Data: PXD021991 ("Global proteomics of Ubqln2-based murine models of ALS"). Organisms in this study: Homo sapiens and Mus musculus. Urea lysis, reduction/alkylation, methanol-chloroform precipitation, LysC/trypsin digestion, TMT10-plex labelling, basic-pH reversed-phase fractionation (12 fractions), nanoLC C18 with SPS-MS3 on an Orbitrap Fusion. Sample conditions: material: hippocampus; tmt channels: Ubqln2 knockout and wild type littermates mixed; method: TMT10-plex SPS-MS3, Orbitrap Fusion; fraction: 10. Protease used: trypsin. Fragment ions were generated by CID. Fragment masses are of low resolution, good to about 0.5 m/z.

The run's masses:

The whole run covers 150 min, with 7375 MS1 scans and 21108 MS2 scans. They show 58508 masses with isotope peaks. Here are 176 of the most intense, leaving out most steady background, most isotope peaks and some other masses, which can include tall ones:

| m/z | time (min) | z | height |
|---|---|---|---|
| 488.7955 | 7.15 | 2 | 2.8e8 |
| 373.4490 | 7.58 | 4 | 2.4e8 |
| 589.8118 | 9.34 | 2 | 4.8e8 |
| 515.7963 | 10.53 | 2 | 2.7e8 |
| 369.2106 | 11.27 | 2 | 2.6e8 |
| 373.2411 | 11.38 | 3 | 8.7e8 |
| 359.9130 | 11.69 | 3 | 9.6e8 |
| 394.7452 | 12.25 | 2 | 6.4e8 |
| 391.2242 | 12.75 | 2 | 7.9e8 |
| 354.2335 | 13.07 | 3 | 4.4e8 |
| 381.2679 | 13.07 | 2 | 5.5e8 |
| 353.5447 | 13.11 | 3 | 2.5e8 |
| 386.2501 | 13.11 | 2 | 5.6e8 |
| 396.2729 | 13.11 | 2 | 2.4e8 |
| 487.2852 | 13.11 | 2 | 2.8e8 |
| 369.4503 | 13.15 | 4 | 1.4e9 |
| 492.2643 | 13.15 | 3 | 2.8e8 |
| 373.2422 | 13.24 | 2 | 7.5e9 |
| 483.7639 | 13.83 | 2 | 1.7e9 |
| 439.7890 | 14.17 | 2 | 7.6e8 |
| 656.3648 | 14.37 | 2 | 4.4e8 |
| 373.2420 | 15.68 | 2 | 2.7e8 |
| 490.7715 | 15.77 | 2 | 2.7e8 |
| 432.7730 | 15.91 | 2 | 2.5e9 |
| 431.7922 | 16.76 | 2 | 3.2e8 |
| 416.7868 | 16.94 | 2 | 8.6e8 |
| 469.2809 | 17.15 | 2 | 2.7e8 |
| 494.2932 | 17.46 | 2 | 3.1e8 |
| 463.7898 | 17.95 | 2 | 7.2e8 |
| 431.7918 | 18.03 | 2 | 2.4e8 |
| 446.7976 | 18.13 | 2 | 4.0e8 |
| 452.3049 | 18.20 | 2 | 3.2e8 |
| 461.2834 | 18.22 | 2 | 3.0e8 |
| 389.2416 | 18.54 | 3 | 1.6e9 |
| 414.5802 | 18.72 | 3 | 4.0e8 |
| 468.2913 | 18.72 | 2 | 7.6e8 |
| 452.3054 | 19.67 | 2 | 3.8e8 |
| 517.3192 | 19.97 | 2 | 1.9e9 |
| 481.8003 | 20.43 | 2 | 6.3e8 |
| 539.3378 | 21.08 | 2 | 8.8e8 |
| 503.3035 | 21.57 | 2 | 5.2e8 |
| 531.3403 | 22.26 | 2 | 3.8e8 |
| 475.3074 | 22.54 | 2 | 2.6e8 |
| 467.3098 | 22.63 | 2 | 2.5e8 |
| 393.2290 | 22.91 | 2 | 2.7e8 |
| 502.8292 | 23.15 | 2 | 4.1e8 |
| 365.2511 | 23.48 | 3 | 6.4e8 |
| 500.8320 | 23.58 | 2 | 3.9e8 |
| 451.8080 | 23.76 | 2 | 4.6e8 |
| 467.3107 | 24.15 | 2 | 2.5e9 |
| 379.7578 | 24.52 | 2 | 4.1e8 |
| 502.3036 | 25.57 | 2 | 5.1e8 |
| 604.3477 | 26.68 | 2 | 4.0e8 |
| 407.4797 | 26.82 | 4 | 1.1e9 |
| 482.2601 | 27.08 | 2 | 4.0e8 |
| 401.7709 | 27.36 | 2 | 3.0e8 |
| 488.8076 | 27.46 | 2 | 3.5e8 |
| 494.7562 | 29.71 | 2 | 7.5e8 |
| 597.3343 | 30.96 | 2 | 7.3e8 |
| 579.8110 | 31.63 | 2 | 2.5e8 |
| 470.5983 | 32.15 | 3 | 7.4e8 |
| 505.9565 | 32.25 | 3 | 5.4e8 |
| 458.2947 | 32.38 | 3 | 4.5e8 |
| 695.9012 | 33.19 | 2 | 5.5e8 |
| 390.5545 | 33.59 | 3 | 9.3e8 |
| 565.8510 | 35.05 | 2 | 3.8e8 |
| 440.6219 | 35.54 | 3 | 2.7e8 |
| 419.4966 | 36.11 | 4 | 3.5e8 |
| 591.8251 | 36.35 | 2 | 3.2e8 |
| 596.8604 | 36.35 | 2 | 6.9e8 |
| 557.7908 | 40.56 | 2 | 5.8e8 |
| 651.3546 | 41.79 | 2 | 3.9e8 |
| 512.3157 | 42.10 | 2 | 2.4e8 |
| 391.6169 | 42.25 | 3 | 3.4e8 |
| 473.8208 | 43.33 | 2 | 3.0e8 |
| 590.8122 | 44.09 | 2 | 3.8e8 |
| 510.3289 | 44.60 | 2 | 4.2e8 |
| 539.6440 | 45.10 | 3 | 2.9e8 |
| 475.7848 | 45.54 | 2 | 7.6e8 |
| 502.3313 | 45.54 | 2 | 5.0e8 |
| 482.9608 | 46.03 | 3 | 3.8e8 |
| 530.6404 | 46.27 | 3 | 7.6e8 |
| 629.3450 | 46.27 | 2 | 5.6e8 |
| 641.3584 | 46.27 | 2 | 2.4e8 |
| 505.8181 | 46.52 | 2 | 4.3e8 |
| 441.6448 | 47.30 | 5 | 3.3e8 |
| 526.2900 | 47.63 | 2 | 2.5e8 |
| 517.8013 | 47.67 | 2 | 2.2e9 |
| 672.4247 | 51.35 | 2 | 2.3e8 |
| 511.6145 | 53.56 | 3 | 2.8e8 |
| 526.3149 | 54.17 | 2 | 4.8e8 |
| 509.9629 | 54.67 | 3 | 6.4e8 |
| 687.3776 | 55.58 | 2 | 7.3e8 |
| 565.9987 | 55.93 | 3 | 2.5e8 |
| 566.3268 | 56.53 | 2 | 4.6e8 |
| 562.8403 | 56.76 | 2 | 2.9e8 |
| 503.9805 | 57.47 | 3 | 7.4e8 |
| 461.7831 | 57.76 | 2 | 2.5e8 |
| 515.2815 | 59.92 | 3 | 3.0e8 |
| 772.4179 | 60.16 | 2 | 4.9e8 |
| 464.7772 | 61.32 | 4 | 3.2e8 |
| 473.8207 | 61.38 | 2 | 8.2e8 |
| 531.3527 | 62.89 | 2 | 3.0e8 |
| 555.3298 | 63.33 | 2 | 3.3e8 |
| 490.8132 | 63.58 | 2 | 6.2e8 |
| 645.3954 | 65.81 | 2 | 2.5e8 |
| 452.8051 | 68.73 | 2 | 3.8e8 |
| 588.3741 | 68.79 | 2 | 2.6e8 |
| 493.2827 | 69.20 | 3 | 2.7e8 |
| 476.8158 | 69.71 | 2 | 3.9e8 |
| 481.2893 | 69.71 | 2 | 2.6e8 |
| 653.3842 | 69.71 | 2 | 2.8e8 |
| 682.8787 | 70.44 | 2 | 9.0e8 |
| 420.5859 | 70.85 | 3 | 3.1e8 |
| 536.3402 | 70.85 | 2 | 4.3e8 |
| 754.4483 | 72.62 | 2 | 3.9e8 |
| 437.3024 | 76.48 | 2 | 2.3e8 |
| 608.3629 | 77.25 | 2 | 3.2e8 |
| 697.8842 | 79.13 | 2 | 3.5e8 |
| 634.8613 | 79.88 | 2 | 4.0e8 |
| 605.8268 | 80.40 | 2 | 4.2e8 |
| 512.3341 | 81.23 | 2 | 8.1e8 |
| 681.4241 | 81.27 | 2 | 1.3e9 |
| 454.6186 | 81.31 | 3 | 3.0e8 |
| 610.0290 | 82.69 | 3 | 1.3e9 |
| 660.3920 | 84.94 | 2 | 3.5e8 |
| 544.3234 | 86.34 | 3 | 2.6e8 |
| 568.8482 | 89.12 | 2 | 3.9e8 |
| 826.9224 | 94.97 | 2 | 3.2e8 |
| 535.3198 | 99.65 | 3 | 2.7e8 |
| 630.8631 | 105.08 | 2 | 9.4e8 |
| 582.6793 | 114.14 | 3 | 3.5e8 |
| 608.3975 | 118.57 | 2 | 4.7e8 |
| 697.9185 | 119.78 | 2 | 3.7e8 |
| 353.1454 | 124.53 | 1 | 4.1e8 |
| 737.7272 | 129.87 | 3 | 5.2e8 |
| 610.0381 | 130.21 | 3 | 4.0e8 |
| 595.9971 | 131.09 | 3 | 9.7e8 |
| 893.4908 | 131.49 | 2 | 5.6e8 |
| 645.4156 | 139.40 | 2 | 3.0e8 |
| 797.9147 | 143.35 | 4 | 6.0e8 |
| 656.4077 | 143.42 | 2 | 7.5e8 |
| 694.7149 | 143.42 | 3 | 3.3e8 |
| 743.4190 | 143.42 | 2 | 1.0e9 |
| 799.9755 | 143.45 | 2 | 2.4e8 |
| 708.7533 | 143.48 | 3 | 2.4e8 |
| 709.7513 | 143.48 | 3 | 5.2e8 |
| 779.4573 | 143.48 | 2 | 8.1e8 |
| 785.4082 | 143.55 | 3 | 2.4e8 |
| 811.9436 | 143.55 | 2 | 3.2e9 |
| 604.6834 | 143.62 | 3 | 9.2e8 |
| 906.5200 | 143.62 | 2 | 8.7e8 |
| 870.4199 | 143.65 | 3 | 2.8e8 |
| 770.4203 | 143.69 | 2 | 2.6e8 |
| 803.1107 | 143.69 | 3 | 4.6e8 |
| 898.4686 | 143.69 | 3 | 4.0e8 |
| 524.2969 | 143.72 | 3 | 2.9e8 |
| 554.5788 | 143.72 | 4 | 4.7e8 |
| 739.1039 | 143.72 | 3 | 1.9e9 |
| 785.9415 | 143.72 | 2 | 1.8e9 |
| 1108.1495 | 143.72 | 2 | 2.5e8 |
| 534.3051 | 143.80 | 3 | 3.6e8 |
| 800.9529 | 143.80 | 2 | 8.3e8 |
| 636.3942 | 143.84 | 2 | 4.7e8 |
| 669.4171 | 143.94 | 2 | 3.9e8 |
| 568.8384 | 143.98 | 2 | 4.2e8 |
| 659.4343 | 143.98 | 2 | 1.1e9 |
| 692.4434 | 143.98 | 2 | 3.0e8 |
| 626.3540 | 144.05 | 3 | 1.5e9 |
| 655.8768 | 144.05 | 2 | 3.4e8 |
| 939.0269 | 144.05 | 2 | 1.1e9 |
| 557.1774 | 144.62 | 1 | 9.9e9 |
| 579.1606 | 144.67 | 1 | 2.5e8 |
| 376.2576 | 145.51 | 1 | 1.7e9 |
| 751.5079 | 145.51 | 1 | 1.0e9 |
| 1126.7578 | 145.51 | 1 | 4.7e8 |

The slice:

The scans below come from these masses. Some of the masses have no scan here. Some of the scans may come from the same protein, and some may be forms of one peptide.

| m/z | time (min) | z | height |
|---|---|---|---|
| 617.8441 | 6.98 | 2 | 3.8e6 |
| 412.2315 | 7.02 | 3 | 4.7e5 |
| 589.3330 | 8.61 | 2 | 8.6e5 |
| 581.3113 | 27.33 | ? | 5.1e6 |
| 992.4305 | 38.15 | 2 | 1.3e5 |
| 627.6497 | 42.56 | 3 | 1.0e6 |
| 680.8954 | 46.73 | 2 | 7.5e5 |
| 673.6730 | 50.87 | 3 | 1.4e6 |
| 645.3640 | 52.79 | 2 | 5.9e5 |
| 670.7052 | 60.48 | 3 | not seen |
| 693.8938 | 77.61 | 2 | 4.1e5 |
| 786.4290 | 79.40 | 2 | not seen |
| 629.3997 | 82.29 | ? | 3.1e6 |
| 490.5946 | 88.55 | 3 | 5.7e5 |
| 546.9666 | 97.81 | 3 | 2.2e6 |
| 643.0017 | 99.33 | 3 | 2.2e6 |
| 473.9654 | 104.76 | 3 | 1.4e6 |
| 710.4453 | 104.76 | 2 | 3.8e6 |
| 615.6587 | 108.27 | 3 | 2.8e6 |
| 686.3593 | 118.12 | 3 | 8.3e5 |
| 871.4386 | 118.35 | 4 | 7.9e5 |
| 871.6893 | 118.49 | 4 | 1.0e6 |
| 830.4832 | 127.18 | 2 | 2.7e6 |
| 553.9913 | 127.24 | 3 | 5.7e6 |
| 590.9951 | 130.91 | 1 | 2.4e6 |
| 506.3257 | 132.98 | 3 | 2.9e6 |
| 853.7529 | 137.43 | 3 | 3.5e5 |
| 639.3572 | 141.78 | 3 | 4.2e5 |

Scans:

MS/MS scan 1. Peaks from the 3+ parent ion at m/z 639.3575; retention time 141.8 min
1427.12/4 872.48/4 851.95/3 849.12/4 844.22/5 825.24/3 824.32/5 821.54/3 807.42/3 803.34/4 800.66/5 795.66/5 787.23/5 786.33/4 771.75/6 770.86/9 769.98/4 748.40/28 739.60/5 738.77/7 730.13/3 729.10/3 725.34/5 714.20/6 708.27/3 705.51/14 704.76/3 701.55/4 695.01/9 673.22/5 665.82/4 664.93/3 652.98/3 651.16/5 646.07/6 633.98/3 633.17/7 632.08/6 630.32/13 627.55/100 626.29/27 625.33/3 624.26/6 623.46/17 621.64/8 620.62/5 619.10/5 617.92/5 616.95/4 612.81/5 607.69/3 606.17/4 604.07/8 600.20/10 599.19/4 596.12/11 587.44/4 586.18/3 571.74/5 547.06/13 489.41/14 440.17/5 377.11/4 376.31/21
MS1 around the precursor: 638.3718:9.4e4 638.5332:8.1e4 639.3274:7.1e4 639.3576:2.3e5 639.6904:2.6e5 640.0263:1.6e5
Peptide: VNIIGEVVDQGSTDLK(+229.16)
Assignment confidence: 99%
Competing matches: -
What each peak is: 376.31 is y1; 440.17 is b4; 489.41 is y2; 547.06 is y8++; 596.12 is y9++; 626.29 is b6; 646.07 is y10++; 705.51 is y4; 725.34 is b7; 770.86 is b15++; 795.66 is y13++; 851.95 is y14++

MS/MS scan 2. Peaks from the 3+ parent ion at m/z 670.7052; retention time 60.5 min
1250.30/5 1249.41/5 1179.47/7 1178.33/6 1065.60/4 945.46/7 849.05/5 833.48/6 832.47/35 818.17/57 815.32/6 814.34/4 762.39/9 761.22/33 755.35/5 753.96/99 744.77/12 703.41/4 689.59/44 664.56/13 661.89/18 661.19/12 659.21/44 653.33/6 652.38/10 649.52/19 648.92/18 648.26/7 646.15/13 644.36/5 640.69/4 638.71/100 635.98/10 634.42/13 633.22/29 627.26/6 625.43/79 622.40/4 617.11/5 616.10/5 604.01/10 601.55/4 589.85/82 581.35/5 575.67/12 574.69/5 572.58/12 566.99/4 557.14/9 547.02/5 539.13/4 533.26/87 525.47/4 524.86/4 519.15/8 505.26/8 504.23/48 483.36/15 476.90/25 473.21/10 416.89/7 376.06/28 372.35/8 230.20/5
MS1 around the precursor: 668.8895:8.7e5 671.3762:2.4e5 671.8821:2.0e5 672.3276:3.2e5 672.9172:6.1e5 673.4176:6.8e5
Peptide: (+229.16)-VHAENGDLIAQEQK(+229.16)
Assignment confidence: 99%
Competing matches: -
What each peak is: 376.06 is y1; 473.21 is y6++; 476.90 is b7++; 504.23 is y2; 505.26 is y2 13C; 519.15 is b3-H2O; 533.26 is b8++; 589.85 is b9++; 625.43 is b10++; 633.22 is y3; 648.26 is b4-H2O; 689.59 is b11++; 744.77 is b12-H2O++; 753.96 is b12++; 761.22 is y4; 762.39 is y4 13C; 814.34 is y5-H2O; 815.32 is y5-NH3; 818.17 is b13++; 832.47 is y5; 833.48 is y5 13C; 945.46 is y6; 1065.60 is b8; 1178.33 is b9; 1249.41 is b10

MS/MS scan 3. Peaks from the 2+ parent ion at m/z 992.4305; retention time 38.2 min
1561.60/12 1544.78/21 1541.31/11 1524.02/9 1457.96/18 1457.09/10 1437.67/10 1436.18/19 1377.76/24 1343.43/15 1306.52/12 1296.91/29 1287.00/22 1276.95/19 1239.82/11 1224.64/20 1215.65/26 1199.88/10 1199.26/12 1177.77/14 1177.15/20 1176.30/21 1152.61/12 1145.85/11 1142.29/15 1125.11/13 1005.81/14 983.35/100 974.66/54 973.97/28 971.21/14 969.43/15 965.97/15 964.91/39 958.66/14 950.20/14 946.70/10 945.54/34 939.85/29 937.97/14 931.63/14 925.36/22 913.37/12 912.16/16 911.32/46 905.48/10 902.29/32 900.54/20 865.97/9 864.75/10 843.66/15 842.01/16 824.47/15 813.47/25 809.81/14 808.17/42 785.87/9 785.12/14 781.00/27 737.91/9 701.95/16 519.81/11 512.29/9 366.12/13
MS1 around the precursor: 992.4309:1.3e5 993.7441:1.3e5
Peptide: (+229.16)-SSGSPYGGGYGSGGGSGGYGS
Assignment confidence: 99%
Competing matches: -
What each peak is: 785.12 is y10; 808.17 is b6; 983.35 is precursor-H2O++; 1176.30 is y15; 1343.43 is b13; 1544.78 is b16

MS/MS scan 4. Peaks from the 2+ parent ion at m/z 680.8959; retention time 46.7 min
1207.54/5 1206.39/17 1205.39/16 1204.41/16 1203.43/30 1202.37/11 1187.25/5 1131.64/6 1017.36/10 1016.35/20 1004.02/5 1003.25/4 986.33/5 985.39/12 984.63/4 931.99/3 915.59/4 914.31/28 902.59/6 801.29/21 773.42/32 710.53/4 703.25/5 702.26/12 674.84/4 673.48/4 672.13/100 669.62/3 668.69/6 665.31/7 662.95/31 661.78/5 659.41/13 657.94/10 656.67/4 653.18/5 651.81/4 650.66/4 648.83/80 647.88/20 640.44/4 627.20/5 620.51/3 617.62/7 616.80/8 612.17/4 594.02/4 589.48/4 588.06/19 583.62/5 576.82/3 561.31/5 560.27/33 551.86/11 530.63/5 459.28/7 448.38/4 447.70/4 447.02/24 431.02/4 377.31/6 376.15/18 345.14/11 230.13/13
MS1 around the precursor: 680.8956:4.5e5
Peptide: (+229.16)-DNENVIAK(+229.16)
Assignment confidence: 99%
Competing matches: -
What each peak is: 345.14 is b1; 376.15 is y1; 377.31 is y1 13C; 431.02 is a2; 447.02 is y2; 459.28 is b2; 560.27 is y3 or a3; 588.06 is b3; 659.41 is y4; 672.13 is precursor-H2O++; 702.26 is b4; 703.25 is b4 13C; 773.42 is y5; 801.29 is b5; 902.59 is y6; 914.31 is b6; 985.39 is b7; 986.33 is b7 13C; 1016.35 is y7; 1017.36 is y7 13C

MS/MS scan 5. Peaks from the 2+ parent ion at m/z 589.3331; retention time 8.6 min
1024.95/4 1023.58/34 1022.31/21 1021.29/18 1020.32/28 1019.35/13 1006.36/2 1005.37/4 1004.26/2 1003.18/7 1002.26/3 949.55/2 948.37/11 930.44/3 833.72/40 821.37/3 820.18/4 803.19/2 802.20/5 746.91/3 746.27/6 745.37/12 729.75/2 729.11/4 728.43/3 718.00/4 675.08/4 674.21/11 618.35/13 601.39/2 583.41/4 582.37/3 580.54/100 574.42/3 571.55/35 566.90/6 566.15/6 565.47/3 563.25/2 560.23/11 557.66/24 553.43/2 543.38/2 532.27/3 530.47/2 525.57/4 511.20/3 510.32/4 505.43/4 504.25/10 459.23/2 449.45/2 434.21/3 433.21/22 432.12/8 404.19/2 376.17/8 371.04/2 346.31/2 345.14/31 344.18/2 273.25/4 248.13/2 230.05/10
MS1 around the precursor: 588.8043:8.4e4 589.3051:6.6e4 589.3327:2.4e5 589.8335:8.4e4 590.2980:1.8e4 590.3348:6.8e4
Peptide: (+229.16)-DSQNAGK(+229.16)
Assignment confidence: 99%
Competing matches: -
What each peak is: 345.14 is b1; 376.17 is y1; 404.19 is a2; 432.12 is b2; 433.21 is y2; 434.21 is y2 13C; 504.25 is y3; 505.43 is y3 13C; 532.27 is a3; 560.23 is b3; 580.54 is precursor-H2O++; 618.35 is y4; 674.21 is b4; 675.08 is b4 13C; 745.37 is b5; 802.20 is b6; 803.19 is b6 13C

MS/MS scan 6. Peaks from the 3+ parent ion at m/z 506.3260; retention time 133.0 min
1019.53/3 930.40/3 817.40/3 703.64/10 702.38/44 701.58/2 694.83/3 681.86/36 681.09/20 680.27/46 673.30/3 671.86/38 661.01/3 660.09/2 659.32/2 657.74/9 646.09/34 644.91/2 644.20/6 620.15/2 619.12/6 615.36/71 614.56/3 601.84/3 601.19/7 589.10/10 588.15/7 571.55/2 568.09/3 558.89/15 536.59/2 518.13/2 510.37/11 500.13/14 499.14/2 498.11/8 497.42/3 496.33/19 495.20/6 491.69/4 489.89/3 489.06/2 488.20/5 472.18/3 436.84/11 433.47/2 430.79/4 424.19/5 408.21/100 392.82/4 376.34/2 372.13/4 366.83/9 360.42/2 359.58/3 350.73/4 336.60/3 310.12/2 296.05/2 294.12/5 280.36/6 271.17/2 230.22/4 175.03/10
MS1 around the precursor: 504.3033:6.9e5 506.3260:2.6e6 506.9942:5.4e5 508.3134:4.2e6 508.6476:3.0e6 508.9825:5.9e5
Peptide: (+229.16)-K(+229.16)LDGFPLLR
Assignment confidence: 98%
Competing matches: -
What each peak is: 175.03 is y1; 350.73 is b2++; 408.21 is b3++; 436.84 is b4++; 510.37 is b5++; 558.89 is b6++; 615.36 is b7++; 671.86 is b8++; 702.38 is y6; 817.40 is y7; 930.40 is y8; 1019.53 is b5

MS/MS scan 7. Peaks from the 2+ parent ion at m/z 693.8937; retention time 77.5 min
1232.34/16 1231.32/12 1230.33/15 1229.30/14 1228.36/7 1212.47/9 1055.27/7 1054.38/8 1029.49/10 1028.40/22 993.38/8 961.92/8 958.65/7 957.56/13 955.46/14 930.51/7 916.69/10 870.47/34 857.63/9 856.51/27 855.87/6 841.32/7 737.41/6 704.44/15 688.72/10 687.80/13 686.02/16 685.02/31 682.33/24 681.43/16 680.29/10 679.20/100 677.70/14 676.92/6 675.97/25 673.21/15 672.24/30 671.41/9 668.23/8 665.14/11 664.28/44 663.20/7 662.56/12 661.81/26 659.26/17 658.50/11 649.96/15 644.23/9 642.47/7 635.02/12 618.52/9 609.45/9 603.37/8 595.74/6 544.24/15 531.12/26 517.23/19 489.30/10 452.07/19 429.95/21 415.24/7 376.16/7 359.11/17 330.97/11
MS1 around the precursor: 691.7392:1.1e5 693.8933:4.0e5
Peptide: (+229.16)-EASPLEVVGTR
Assignment confidence: 99%
Competing matches: -
What each peak is: 330.97 is a1 or y6++; 359.11 is b1; 415.24 is y4-NH3; 429.95 is b2; 489.30 is a3; 517.23 is b3; 531.12 is y5; 642.47 is y6-H2O; 685.02 is precursor-H2O++; 856.51 is b6; 857.63 is b6 13C; 870.47 is y8; 955.46 is b7; 957.56 is y9; 958.65 is y9 13C; 1028.40 is y10; 1029.49 is y10 13C; 1054.38 is b8; 1055.27 is b8 13C; 1212.47 is b10

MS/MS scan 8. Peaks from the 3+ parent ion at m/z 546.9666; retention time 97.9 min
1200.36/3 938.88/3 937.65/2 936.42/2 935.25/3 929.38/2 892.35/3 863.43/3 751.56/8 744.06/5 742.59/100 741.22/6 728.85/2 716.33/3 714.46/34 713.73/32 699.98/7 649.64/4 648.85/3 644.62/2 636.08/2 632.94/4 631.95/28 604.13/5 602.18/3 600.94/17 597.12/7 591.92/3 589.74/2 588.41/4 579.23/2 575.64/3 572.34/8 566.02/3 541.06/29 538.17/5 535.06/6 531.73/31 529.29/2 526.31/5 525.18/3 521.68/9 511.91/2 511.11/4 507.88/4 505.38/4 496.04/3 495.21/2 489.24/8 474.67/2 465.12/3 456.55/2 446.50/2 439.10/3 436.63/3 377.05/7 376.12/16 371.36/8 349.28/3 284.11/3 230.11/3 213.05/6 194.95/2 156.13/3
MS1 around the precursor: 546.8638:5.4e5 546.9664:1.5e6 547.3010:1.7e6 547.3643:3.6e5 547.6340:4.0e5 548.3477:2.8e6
Peptide: (+229.16)-RILEMGITGPEGH
Assignment confidence: 99%
Competing matches: -
What each peak is: 156.13 is y1; 194.95 is y2-H2O; 213.05 is y2; 439.10 is y4; 496.04 is y5; 521.68 is b7++; 541.06 is precursor-H2O+++; 572.34 is b8++; 597.12 is y6; 600.94 is b9++; 713.73 is b11++; 742.59 is b12++; 929.38 is b6

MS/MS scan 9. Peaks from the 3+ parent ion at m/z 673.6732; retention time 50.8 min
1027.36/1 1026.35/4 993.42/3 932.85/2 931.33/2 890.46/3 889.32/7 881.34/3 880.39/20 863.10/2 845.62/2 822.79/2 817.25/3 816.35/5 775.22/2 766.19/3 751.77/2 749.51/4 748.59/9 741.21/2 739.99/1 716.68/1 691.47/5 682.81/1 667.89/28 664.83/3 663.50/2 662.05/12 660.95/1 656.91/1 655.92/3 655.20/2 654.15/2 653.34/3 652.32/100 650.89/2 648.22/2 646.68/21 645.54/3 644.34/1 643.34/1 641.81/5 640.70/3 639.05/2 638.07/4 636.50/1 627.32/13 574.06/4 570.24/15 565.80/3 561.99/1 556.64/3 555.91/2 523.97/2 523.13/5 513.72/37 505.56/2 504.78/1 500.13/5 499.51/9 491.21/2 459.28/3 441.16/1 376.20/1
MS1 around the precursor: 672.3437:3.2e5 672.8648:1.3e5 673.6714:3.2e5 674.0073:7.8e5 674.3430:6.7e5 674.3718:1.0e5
Peptide: (+229.16)-VEEGMNHINQDM(+15.99)K(+229.16)
Assignment confidence: 99%
Competing matches: -
What each peak is: 513.72 is b7++; 523.13 is y2; 523.97 is y2 13C; 565.80 is y7++; 570.24 is b8++; 627.32 is b9++; 638.07 is y3; 639.05 is y3 13C; 667.89 is precursor-H2O+++; 691.47 is b10++; 748.59 is b11++; 766.19 is y4; 775.22 is b5; 880.39 is y5; 881.34 is y5 13C; 889.32 is b6; 890.46 is b6 13C; 993.42 is y6; 1026.35 is b7; 1027.36 is b7 13C

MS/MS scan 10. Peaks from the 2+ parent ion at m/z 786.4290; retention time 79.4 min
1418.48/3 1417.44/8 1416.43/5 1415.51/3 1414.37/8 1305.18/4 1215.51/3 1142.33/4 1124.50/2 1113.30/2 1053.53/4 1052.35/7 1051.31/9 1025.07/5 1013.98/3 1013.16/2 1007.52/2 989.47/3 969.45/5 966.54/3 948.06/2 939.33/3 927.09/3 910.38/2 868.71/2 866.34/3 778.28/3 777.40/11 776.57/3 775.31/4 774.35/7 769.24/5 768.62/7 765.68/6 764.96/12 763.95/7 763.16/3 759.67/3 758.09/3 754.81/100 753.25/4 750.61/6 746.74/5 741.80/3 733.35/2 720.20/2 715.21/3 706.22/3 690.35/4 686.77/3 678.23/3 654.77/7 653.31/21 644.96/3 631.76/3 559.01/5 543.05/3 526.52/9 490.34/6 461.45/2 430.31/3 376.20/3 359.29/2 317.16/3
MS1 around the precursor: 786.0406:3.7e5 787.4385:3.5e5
Peptide: (+229.16)-SIEC(+57.02)YSINK(+229.16)
Assignment confidence: 90%
Competing matches: -
What each peak is: 317.16 is b1; 359.29 is y1-NH3; 376.20 is y1; 430.31 is b2; 490.34 is y2; 690.35 is y4; 777.40 is precursor-H2O++; 969.45 is b6; 1124.50 is y7-H2O

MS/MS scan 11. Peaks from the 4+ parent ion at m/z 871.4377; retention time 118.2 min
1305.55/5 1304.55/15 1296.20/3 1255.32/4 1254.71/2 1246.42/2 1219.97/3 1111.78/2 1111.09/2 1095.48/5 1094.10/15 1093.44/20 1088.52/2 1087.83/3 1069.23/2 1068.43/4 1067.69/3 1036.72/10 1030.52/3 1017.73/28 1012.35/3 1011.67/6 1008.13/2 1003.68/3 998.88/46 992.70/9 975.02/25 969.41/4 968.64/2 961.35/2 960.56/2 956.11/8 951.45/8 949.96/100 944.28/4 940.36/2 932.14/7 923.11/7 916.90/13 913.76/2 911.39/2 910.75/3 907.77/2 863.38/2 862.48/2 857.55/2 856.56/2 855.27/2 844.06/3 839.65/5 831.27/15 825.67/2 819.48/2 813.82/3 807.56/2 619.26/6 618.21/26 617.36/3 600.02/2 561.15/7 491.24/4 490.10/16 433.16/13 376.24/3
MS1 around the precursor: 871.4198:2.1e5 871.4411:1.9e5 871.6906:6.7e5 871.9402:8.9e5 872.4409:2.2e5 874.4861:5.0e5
Peptide: (+229.16)-STSVSGEIYTLEHNDGSQSDTAVGTVGAGGK(+229.16)
Assignment confidence: 99%
Competing matches: -
What each peak is: 376.24 is y1; 433.16 is y2; 490.10 is y3; 491.24 is y3 13C; 561.15 is y4; 618.21 is y5; 619.26 is y5 13C; 916.90 is y18-NH3++ or y18-H2O++; 951.45 is b16-H2O++; 1304.55 is b23++

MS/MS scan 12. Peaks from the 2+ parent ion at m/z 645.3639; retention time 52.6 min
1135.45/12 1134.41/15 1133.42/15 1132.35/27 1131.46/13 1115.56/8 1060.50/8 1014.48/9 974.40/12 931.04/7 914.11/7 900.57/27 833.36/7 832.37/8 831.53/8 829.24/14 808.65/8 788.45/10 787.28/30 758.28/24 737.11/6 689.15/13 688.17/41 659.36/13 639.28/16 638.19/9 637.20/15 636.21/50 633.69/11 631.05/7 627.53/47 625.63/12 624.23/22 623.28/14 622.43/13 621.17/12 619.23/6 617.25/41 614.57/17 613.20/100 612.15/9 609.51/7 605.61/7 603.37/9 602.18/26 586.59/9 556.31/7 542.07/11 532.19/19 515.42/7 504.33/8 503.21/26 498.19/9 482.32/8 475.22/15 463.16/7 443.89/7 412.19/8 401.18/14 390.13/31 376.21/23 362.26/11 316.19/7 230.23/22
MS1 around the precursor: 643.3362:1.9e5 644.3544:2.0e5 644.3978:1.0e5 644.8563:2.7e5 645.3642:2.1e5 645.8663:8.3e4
Peptide: (+229.16)-C(+57.02)IVGVAGGATR
Assignment confidence: 99%
Competing matches: -
What each peak is: 316.19 is y7++; 362.26 is a1; 390.13 is b1; 475.22 is a2; 503.21 is b2; 504.33 is b2 13C; 532.19 is y6; 602.18 is b3; 603.37 is b3 13C; 636.21 is precursor-H2O++; 659.36 is b4; 688.17 is y8; 689.15 is y8 13C; 758.28 is b5; 787.28 is y9; 788.45 is y9 13C; 829.24 is b6; 900.57 is y10; 1014.48 is b9; 1115.56 is b10

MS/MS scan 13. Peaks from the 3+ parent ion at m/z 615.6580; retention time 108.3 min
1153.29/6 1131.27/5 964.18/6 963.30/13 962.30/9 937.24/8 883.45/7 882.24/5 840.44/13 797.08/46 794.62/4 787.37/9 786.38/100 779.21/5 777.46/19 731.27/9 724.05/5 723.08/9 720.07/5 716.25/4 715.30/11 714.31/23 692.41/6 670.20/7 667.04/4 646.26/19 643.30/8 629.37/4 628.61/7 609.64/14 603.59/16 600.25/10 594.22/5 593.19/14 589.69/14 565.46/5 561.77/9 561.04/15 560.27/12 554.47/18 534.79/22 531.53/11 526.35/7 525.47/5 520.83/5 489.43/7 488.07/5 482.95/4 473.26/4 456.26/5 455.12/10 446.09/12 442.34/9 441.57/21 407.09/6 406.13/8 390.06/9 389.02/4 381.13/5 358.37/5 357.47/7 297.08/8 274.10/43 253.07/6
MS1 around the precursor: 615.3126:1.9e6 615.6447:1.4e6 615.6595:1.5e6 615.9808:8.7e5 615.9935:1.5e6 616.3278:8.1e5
Peptide: (+229.16)-LLHVSEC(+57.02)MGTVDVR
Assignment confidence: 99%
Competing matches: -
What each peak is: 274.10 is y2; 297.08 is b3++; 390.06 is b5++; 455.12 is b6++; 488.07 is y4; 534.79 is b7++; 565.46 is a3; 593.19 is b3; 594.22 is b3 13C; 600.25 is b8++; 609.64 is precursor-H2O+++; 646.26 is y6; 692.41 is b4; 777.46 is y7 or b12-H2O++; 786.38 is b12++; 937.24 is y8; 1153.29 is y10

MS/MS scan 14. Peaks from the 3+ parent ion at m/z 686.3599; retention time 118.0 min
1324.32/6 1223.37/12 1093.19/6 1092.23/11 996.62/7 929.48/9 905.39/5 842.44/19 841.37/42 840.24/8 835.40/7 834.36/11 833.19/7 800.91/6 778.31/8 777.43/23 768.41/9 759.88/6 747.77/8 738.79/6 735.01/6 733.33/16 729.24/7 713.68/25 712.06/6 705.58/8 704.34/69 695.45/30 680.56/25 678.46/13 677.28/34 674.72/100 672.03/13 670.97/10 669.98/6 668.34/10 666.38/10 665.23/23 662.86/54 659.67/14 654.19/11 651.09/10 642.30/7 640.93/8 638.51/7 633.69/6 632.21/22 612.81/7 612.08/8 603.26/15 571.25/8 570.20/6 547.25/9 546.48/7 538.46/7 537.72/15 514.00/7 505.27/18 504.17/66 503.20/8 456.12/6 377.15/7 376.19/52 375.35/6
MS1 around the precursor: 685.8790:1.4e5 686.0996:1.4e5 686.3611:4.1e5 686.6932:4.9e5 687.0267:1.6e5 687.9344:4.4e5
Peptide: (+229.16)-DPTDALSYMTTQQK(+229.16)
Assignment confidence: 99%
Competing matches: -
What each peak is: 376.19 is y1; 377.15 is y1 13C; 456.12 is b7-H2O++; 504.17 is y2; 505.27 is y2 13C; 537.72 is b8-H2O++; 547.25 is b8++; 603.26 is b9-H2O++; 612.08 is b9++; 632.21 is y3; 662.86 is b10++; 665.23 is y9++; 680.56 is precursor-H2O+++; 704.34 is b11-H2O++; 713.68 is b11++; 729.24 is b5; 733.33 is y4; 768.41 is b12-H2O++; 777.43 is b12++; 834.36 is y5; 835.40 is y5 13C; 841.37 is b13++; 929.48 is b7; 1092.23 is b8; 1093.19 is b8 13C; 1223.37 is b9; 1324.32 is b10

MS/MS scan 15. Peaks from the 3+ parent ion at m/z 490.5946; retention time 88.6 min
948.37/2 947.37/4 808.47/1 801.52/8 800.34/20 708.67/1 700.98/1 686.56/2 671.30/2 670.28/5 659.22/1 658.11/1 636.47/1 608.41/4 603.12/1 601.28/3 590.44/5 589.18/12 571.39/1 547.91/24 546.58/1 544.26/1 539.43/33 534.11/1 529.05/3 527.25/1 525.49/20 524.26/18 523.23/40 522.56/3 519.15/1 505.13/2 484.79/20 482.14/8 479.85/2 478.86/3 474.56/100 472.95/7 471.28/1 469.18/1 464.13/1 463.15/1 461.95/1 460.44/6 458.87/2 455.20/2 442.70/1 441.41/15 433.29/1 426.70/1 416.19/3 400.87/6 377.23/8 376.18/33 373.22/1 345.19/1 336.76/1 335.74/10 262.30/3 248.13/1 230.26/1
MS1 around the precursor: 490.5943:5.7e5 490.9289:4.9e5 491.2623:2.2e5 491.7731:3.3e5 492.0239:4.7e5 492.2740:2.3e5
Peptide: (+229.16)-EDDPNFFK(+229.16)
Assignment confidence: 98%
Competing matches: -
What each peak is: 262.30 is y2++; 335.74 is y3++; 376.18 is y1; 377.23 is y1 13C; 441.41 is y5++; 474.56 is b6++; 484.79 is precursor-H2O+++; 523.23 is y2; 524.26 is y2 13C; 547.91 is b7++; 589.18 is b3; 670.28 is y3; 671.30 is y3 13C; 800.34 is b5; 801.52 is b5 13C; 947.37 is b6; 948.37 is b6 13C

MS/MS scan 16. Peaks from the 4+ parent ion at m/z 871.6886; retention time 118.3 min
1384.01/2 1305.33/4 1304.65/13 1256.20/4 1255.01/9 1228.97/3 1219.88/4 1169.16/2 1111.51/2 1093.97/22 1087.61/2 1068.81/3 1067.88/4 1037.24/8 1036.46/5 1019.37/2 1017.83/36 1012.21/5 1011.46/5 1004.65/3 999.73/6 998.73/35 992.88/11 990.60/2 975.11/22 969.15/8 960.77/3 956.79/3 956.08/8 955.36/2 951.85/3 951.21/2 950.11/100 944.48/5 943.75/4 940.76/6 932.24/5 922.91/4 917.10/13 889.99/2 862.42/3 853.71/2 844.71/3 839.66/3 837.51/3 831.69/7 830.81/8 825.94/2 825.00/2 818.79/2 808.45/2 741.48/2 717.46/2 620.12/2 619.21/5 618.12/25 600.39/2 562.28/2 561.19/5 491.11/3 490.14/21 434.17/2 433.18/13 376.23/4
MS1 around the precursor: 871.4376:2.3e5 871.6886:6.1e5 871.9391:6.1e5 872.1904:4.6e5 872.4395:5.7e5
Peptide: (+229.16)-STSVSGEIYTLEHNDGSQSDTAVGTVGAGGK(+229.16) with an M+1 precursor
Assignment confidence: 98%
Competing matches: -
What each peak is: 376.23 is y1; 433.18 is y2; 434.17 is y2 13C; 490.14 is y3; 491.11 is y3 13C; 561.19 is y4; 562.28 is y4 13C; 618.12 is y5; 619.21 is y5 13C; 917.10 is y18-NH3++; 1067.88 is b18++; 1255.01 is b22++; 1304.65 is b23++

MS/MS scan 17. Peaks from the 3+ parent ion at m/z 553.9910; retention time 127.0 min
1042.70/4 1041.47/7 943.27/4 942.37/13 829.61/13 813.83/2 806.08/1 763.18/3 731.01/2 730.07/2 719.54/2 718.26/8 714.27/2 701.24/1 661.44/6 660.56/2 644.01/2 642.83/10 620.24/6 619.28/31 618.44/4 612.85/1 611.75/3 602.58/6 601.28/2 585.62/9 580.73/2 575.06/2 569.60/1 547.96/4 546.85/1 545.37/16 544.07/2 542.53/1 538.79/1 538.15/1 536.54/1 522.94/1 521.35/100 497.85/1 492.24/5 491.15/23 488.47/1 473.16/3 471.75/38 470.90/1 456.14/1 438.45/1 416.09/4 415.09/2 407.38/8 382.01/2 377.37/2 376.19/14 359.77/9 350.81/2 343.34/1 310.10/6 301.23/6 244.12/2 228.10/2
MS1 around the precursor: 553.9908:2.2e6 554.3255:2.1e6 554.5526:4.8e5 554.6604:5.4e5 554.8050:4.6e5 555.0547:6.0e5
Peptide: (+229.16)-EELEVLVQDK(+229.16)
Assignment confidence: 99%
Competing matches: -
What each peak is: 310.10 is y3++; 359.77 is y4++; 376.19 is y1; 377.37 is y1 13C; 416.09 is y5++; 471.75 is b6++; 473.16 is y2-H2O; 491.15 is y2; 492.24 is y2 13C; 521.35 is b7++; 547.96 is precursor-H2O+++; 585.62 is b8++; 619.28 is y3; 620.24 is y3 13C; 718.26 is y4; 942.37 is b6; 943.27 is b6 13C; 1041.47 is b7

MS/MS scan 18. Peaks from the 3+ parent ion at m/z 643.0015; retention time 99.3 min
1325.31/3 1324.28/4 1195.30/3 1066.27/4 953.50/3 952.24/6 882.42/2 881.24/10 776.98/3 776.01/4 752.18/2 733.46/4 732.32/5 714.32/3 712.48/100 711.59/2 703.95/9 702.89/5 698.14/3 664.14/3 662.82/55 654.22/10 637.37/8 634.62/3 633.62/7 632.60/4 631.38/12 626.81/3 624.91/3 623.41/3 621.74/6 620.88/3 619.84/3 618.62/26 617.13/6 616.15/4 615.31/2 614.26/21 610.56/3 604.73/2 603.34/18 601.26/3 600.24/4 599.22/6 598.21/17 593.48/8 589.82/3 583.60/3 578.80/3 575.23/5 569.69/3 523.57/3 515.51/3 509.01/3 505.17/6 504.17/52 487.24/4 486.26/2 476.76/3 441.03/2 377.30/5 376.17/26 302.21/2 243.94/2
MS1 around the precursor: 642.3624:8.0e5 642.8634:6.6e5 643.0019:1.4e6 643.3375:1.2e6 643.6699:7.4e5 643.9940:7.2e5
Peptide: (+229.16)-M(+15.99)FDLEANEEVQK(+229.16)
Assignment confidence: 99%
Competing matches: -
What each peak is: 376.17 is y1; 377.30 is y1 13C; 476.76 is b6++; 486.26 is y2-H2O; 487.24 is y2-NH3; 504.17 is y2; 505.17 is y2 13C; 598.21 is b8++; 603.34 is y3; 654.22 is b9-H2O++ or b9-NH3++; 662.82 is b9++; 712.48 is b10++; 714.32 is y4-H2O; 732.32 is y4; 752.18 is b4; 881.24 is b5; 882.42 is b5 13C

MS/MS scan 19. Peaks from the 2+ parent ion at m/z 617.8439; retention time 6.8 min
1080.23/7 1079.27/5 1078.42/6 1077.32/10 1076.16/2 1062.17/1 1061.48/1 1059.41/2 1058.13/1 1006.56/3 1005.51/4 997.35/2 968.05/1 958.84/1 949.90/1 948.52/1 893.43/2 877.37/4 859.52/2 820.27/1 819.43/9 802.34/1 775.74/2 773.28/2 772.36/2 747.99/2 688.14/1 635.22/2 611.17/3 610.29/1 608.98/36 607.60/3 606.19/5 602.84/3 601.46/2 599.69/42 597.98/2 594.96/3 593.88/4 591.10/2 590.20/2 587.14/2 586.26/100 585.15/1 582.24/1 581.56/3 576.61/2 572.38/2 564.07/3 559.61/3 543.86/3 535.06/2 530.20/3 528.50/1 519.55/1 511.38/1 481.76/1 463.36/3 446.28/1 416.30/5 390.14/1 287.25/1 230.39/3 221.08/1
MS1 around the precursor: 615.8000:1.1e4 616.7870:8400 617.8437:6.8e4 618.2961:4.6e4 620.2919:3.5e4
Peptide: (+229.16)-GENQNSK(+229.16)
Assignment confidence: 90%
Competing matches: -
What each peak is: 416.30 is b2; 463.36 is y2; 530.20 is b3; 608.98 is precursor-H2O++; 772.36 is b5; 773.28 is b5 13C; 819.43 is y5; 820.27 is y5 13C

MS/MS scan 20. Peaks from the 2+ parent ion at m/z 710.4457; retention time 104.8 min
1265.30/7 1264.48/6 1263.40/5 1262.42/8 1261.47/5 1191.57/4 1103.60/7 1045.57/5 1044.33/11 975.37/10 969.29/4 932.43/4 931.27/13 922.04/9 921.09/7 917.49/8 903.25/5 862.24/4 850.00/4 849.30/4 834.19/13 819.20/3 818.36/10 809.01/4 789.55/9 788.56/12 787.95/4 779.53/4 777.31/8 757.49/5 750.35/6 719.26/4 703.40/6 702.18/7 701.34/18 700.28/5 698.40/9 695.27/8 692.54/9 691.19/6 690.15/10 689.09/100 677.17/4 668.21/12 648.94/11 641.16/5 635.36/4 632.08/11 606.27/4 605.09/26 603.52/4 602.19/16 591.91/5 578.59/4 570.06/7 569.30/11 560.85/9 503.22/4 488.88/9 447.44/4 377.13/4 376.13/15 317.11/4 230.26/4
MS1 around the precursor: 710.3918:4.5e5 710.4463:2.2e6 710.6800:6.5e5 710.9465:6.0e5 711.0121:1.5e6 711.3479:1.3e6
Peptide: (+229.16)-SSVESVLIK(+229.16)
Assignment confidence: 99%
Competing matches: -
What each peak is: 317.11 is b1; 376.13 is y1 or a2; 488.88 is y2; 503.22 is b3; 602.19 is y3; 632.08 is b4; 719.26 is b5; 788.56 is y5; 818.36 is b6; 819.20 is b6 13C; 917.49 is y6; 931.27 is b7; 932.43 is b7 13C; 1044.33 is b8; 1103.60 is y8

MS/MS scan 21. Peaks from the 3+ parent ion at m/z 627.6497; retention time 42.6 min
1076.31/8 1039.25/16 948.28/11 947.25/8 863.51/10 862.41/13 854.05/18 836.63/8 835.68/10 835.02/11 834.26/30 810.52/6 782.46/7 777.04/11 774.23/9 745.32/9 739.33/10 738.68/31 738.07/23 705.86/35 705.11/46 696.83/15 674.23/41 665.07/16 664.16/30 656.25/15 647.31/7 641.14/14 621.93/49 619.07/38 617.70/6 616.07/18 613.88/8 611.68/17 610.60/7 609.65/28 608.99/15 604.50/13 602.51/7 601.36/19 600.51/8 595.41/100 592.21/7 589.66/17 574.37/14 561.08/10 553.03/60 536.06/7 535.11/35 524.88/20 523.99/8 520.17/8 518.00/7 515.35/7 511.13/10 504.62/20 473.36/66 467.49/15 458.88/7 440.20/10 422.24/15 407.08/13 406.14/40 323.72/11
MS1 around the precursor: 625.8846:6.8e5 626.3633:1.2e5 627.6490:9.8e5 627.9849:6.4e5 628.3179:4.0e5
Peptide: (+229.16)-RMEGSGSLGLEESGSR
Assignment confidence: 99%
Competing matches: -
What each peak is: 323.72 is b3++; 406.14 is y4; 407.08 is y4 13C; 515.35 is b8-H2O++; 535.11 is y5; 536.06 is y5 13C; 553.03 is b9++; 589.66 is y12++; 621.93 is precursor-H2O+++; 647.31 is y6-NH3; 664.16 is y6; 665.07 is y6 13C; 674.23 is b11++; 738.68 is b12++; 810.52 is b14++; 834.26 is y8; 854.05 is b15++; 947.25 is y9

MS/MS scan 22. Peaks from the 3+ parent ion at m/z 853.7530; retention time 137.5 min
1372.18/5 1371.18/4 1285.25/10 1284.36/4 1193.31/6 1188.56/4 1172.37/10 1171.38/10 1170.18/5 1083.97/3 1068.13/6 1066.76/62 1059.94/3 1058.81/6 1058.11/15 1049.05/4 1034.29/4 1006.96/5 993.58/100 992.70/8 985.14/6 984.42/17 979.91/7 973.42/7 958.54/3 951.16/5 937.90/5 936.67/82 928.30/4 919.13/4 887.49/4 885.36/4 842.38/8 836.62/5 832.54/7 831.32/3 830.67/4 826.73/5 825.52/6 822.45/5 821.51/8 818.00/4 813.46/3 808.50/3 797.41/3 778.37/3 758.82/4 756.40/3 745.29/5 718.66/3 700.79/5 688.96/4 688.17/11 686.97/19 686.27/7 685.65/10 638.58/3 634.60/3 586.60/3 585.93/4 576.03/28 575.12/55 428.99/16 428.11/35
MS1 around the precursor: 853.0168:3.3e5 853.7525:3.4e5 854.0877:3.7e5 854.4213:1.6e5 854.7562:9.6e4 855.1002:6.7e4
Peptide: (+229.16)-ESTDGSIN(+0.98)SYSSEGNLIFPGVR
Assignment confidence: 75%
Competing matches: (+229.16)-ESTDGSINSYSSEGN(+0.98)LIFPGVR [5%]
The doubt is over which residue is modified.
What each peak is for the first candidate: 428.11 is y4; 575.12 is y5; 576.03 is y5 13C; 686.27 is b11++; 936.67 is b16++; 984.42 is b17-H2O++ or b17-NH3++; 1006.96 is y19++; 1034.29 is b8; 1066.76 is b18++; 1171.38 is y11-NH3; 1188.56 is y11; 1284.36 is b10

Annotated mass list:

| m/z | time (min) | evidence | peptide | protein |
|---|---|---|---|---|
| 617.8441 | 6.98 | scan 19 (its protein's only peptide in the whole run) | (+229.16)-GENQNSK(+229.16) | Chgb (rests on one peptide) |
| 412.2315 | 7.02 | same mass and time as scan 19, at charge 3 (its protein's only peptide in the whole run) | (+229.16)-GENQNSK(+229.16) | Chgb (rests on one peptide) |
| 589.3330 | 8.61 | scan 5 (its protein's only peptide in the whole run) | (+229.16)-DSQNAGK(+229.16) | Polr3f (rests on one peptide) |
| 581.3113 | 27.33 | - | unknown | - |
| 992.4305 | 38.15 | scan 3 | (+229.16)-SSGSPYGGGYGSGGGSGGYGS | Hnrnpa3 |
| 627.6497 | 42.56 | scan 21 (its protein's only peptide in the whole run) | (+229.16)-RMEGSGSLGLEESGSR | Ppp1r8 (rests on one peptide) |
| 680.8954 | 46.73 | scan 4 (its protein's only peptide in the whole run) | (+229.16)-DNENVIAK(+229.16) | Tmf1 (rests on one peptide) |
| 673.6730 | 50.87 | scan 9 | (+229.16)-VEEGMNHINQDM(+15.99)K(+229.16) | a variant or close relative of Snap25 |
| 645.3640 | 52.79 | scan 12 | (+229.16)-C(+57.02)IVGVAGGATR | Rusf1 |
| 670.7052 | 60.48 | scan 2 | (+229.16)-VHAENGDLIAQEQK(+229.16) | Crmp1 |
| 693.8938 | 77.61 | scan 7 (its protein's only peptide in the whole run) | (+229.16)-EASPLEVVGTR | Mast2 (rests on one peptide) |
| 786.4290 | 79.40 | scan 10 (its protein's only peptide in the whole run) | (+229.16)-SIEC(+57.02)YSINK(+229.16) | Klhl8 (rests on one peptide) |
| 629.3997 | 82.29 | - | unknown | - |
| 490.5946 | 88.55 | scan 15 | (+229.16)-EDDPNFFK(+229.16) | Glud1 (or a close relative) |
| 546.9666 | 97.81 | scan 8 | (+229.16)-RILEMGITGPEGH | Crmp1 |
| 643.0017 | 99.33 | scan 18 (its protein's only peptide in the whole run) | (+229.16)-M(+15.99)FDLEANEEVQK(+229.16) | Dpp6 (rests on one peptide) |
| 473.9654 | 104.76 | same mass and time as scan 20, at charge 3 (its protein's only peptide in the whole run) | (+229.16)-SSVESVLIK(+229.16) | Smcr8 (rests on one peptide) |
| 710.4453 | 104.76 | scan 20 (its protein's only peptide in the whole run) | (+229.16)-SSVESVLIK(+229.16) | Smcr8 (rests on one peptide) |
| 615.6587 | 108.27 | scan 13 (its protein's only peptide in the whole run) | (+229.16)-LLHVSEC(+57.02)MGTVDVR | Slc8a2 (rests on one peptide) |
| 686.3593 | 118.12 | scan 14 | (+229.16)-DPTDALSYMTTQQK(+229.16) | Strbp |
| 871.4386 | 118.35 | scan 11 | (+229.16)-STSVSGEIYTLEHNDGSQSDTAVGTVGAGGK(+229.16) | Rims1 |
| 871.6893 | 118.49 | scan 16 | (+229.16)-STSVSGEIYTLEHNDGSQSDTAVGTVGAGGK(+229.16) with an M+1 precursor | Rims1 |
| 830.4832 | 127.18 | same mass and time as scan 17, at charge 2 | (+229.16)-EELEVLVQDK(+229.16) | Crmp1 |
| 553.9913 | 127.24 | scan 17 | (+229.16)-EELEVLVQDK(+229.16) | Crmp1 |
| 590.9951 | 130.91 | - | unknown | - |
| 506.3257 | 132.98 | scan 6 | (+229.16)-K(+229.16)LDGFPLLR | Snrpa1 |
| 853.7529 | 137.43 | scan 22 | (+229.16)-ESTDGSIN(+0.98)SYSSEGNLIFPGVR (site uncertain) | Rims1 |
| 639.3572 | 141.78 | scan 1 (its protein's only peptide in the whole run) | VNIIGEVVDQGSTDLK(+229.16) | Add3 (rests on one peptide) |

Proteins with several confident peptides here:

- Scans 2, 8 and 17: 3 peptides of Dihydropyrimidinase-related protein 1 (Crmp1, P97427). These scans cover residues 150-159 and 197-223 of its 572 residues.
- Scans 11, 16 and 22: 2 peptides of Regulating synaptic membrane exocytosis protein 1 (Rims1, Q99NE5). These scans cover residues 1169-1199 and 1259-1280 of its 1463 residues.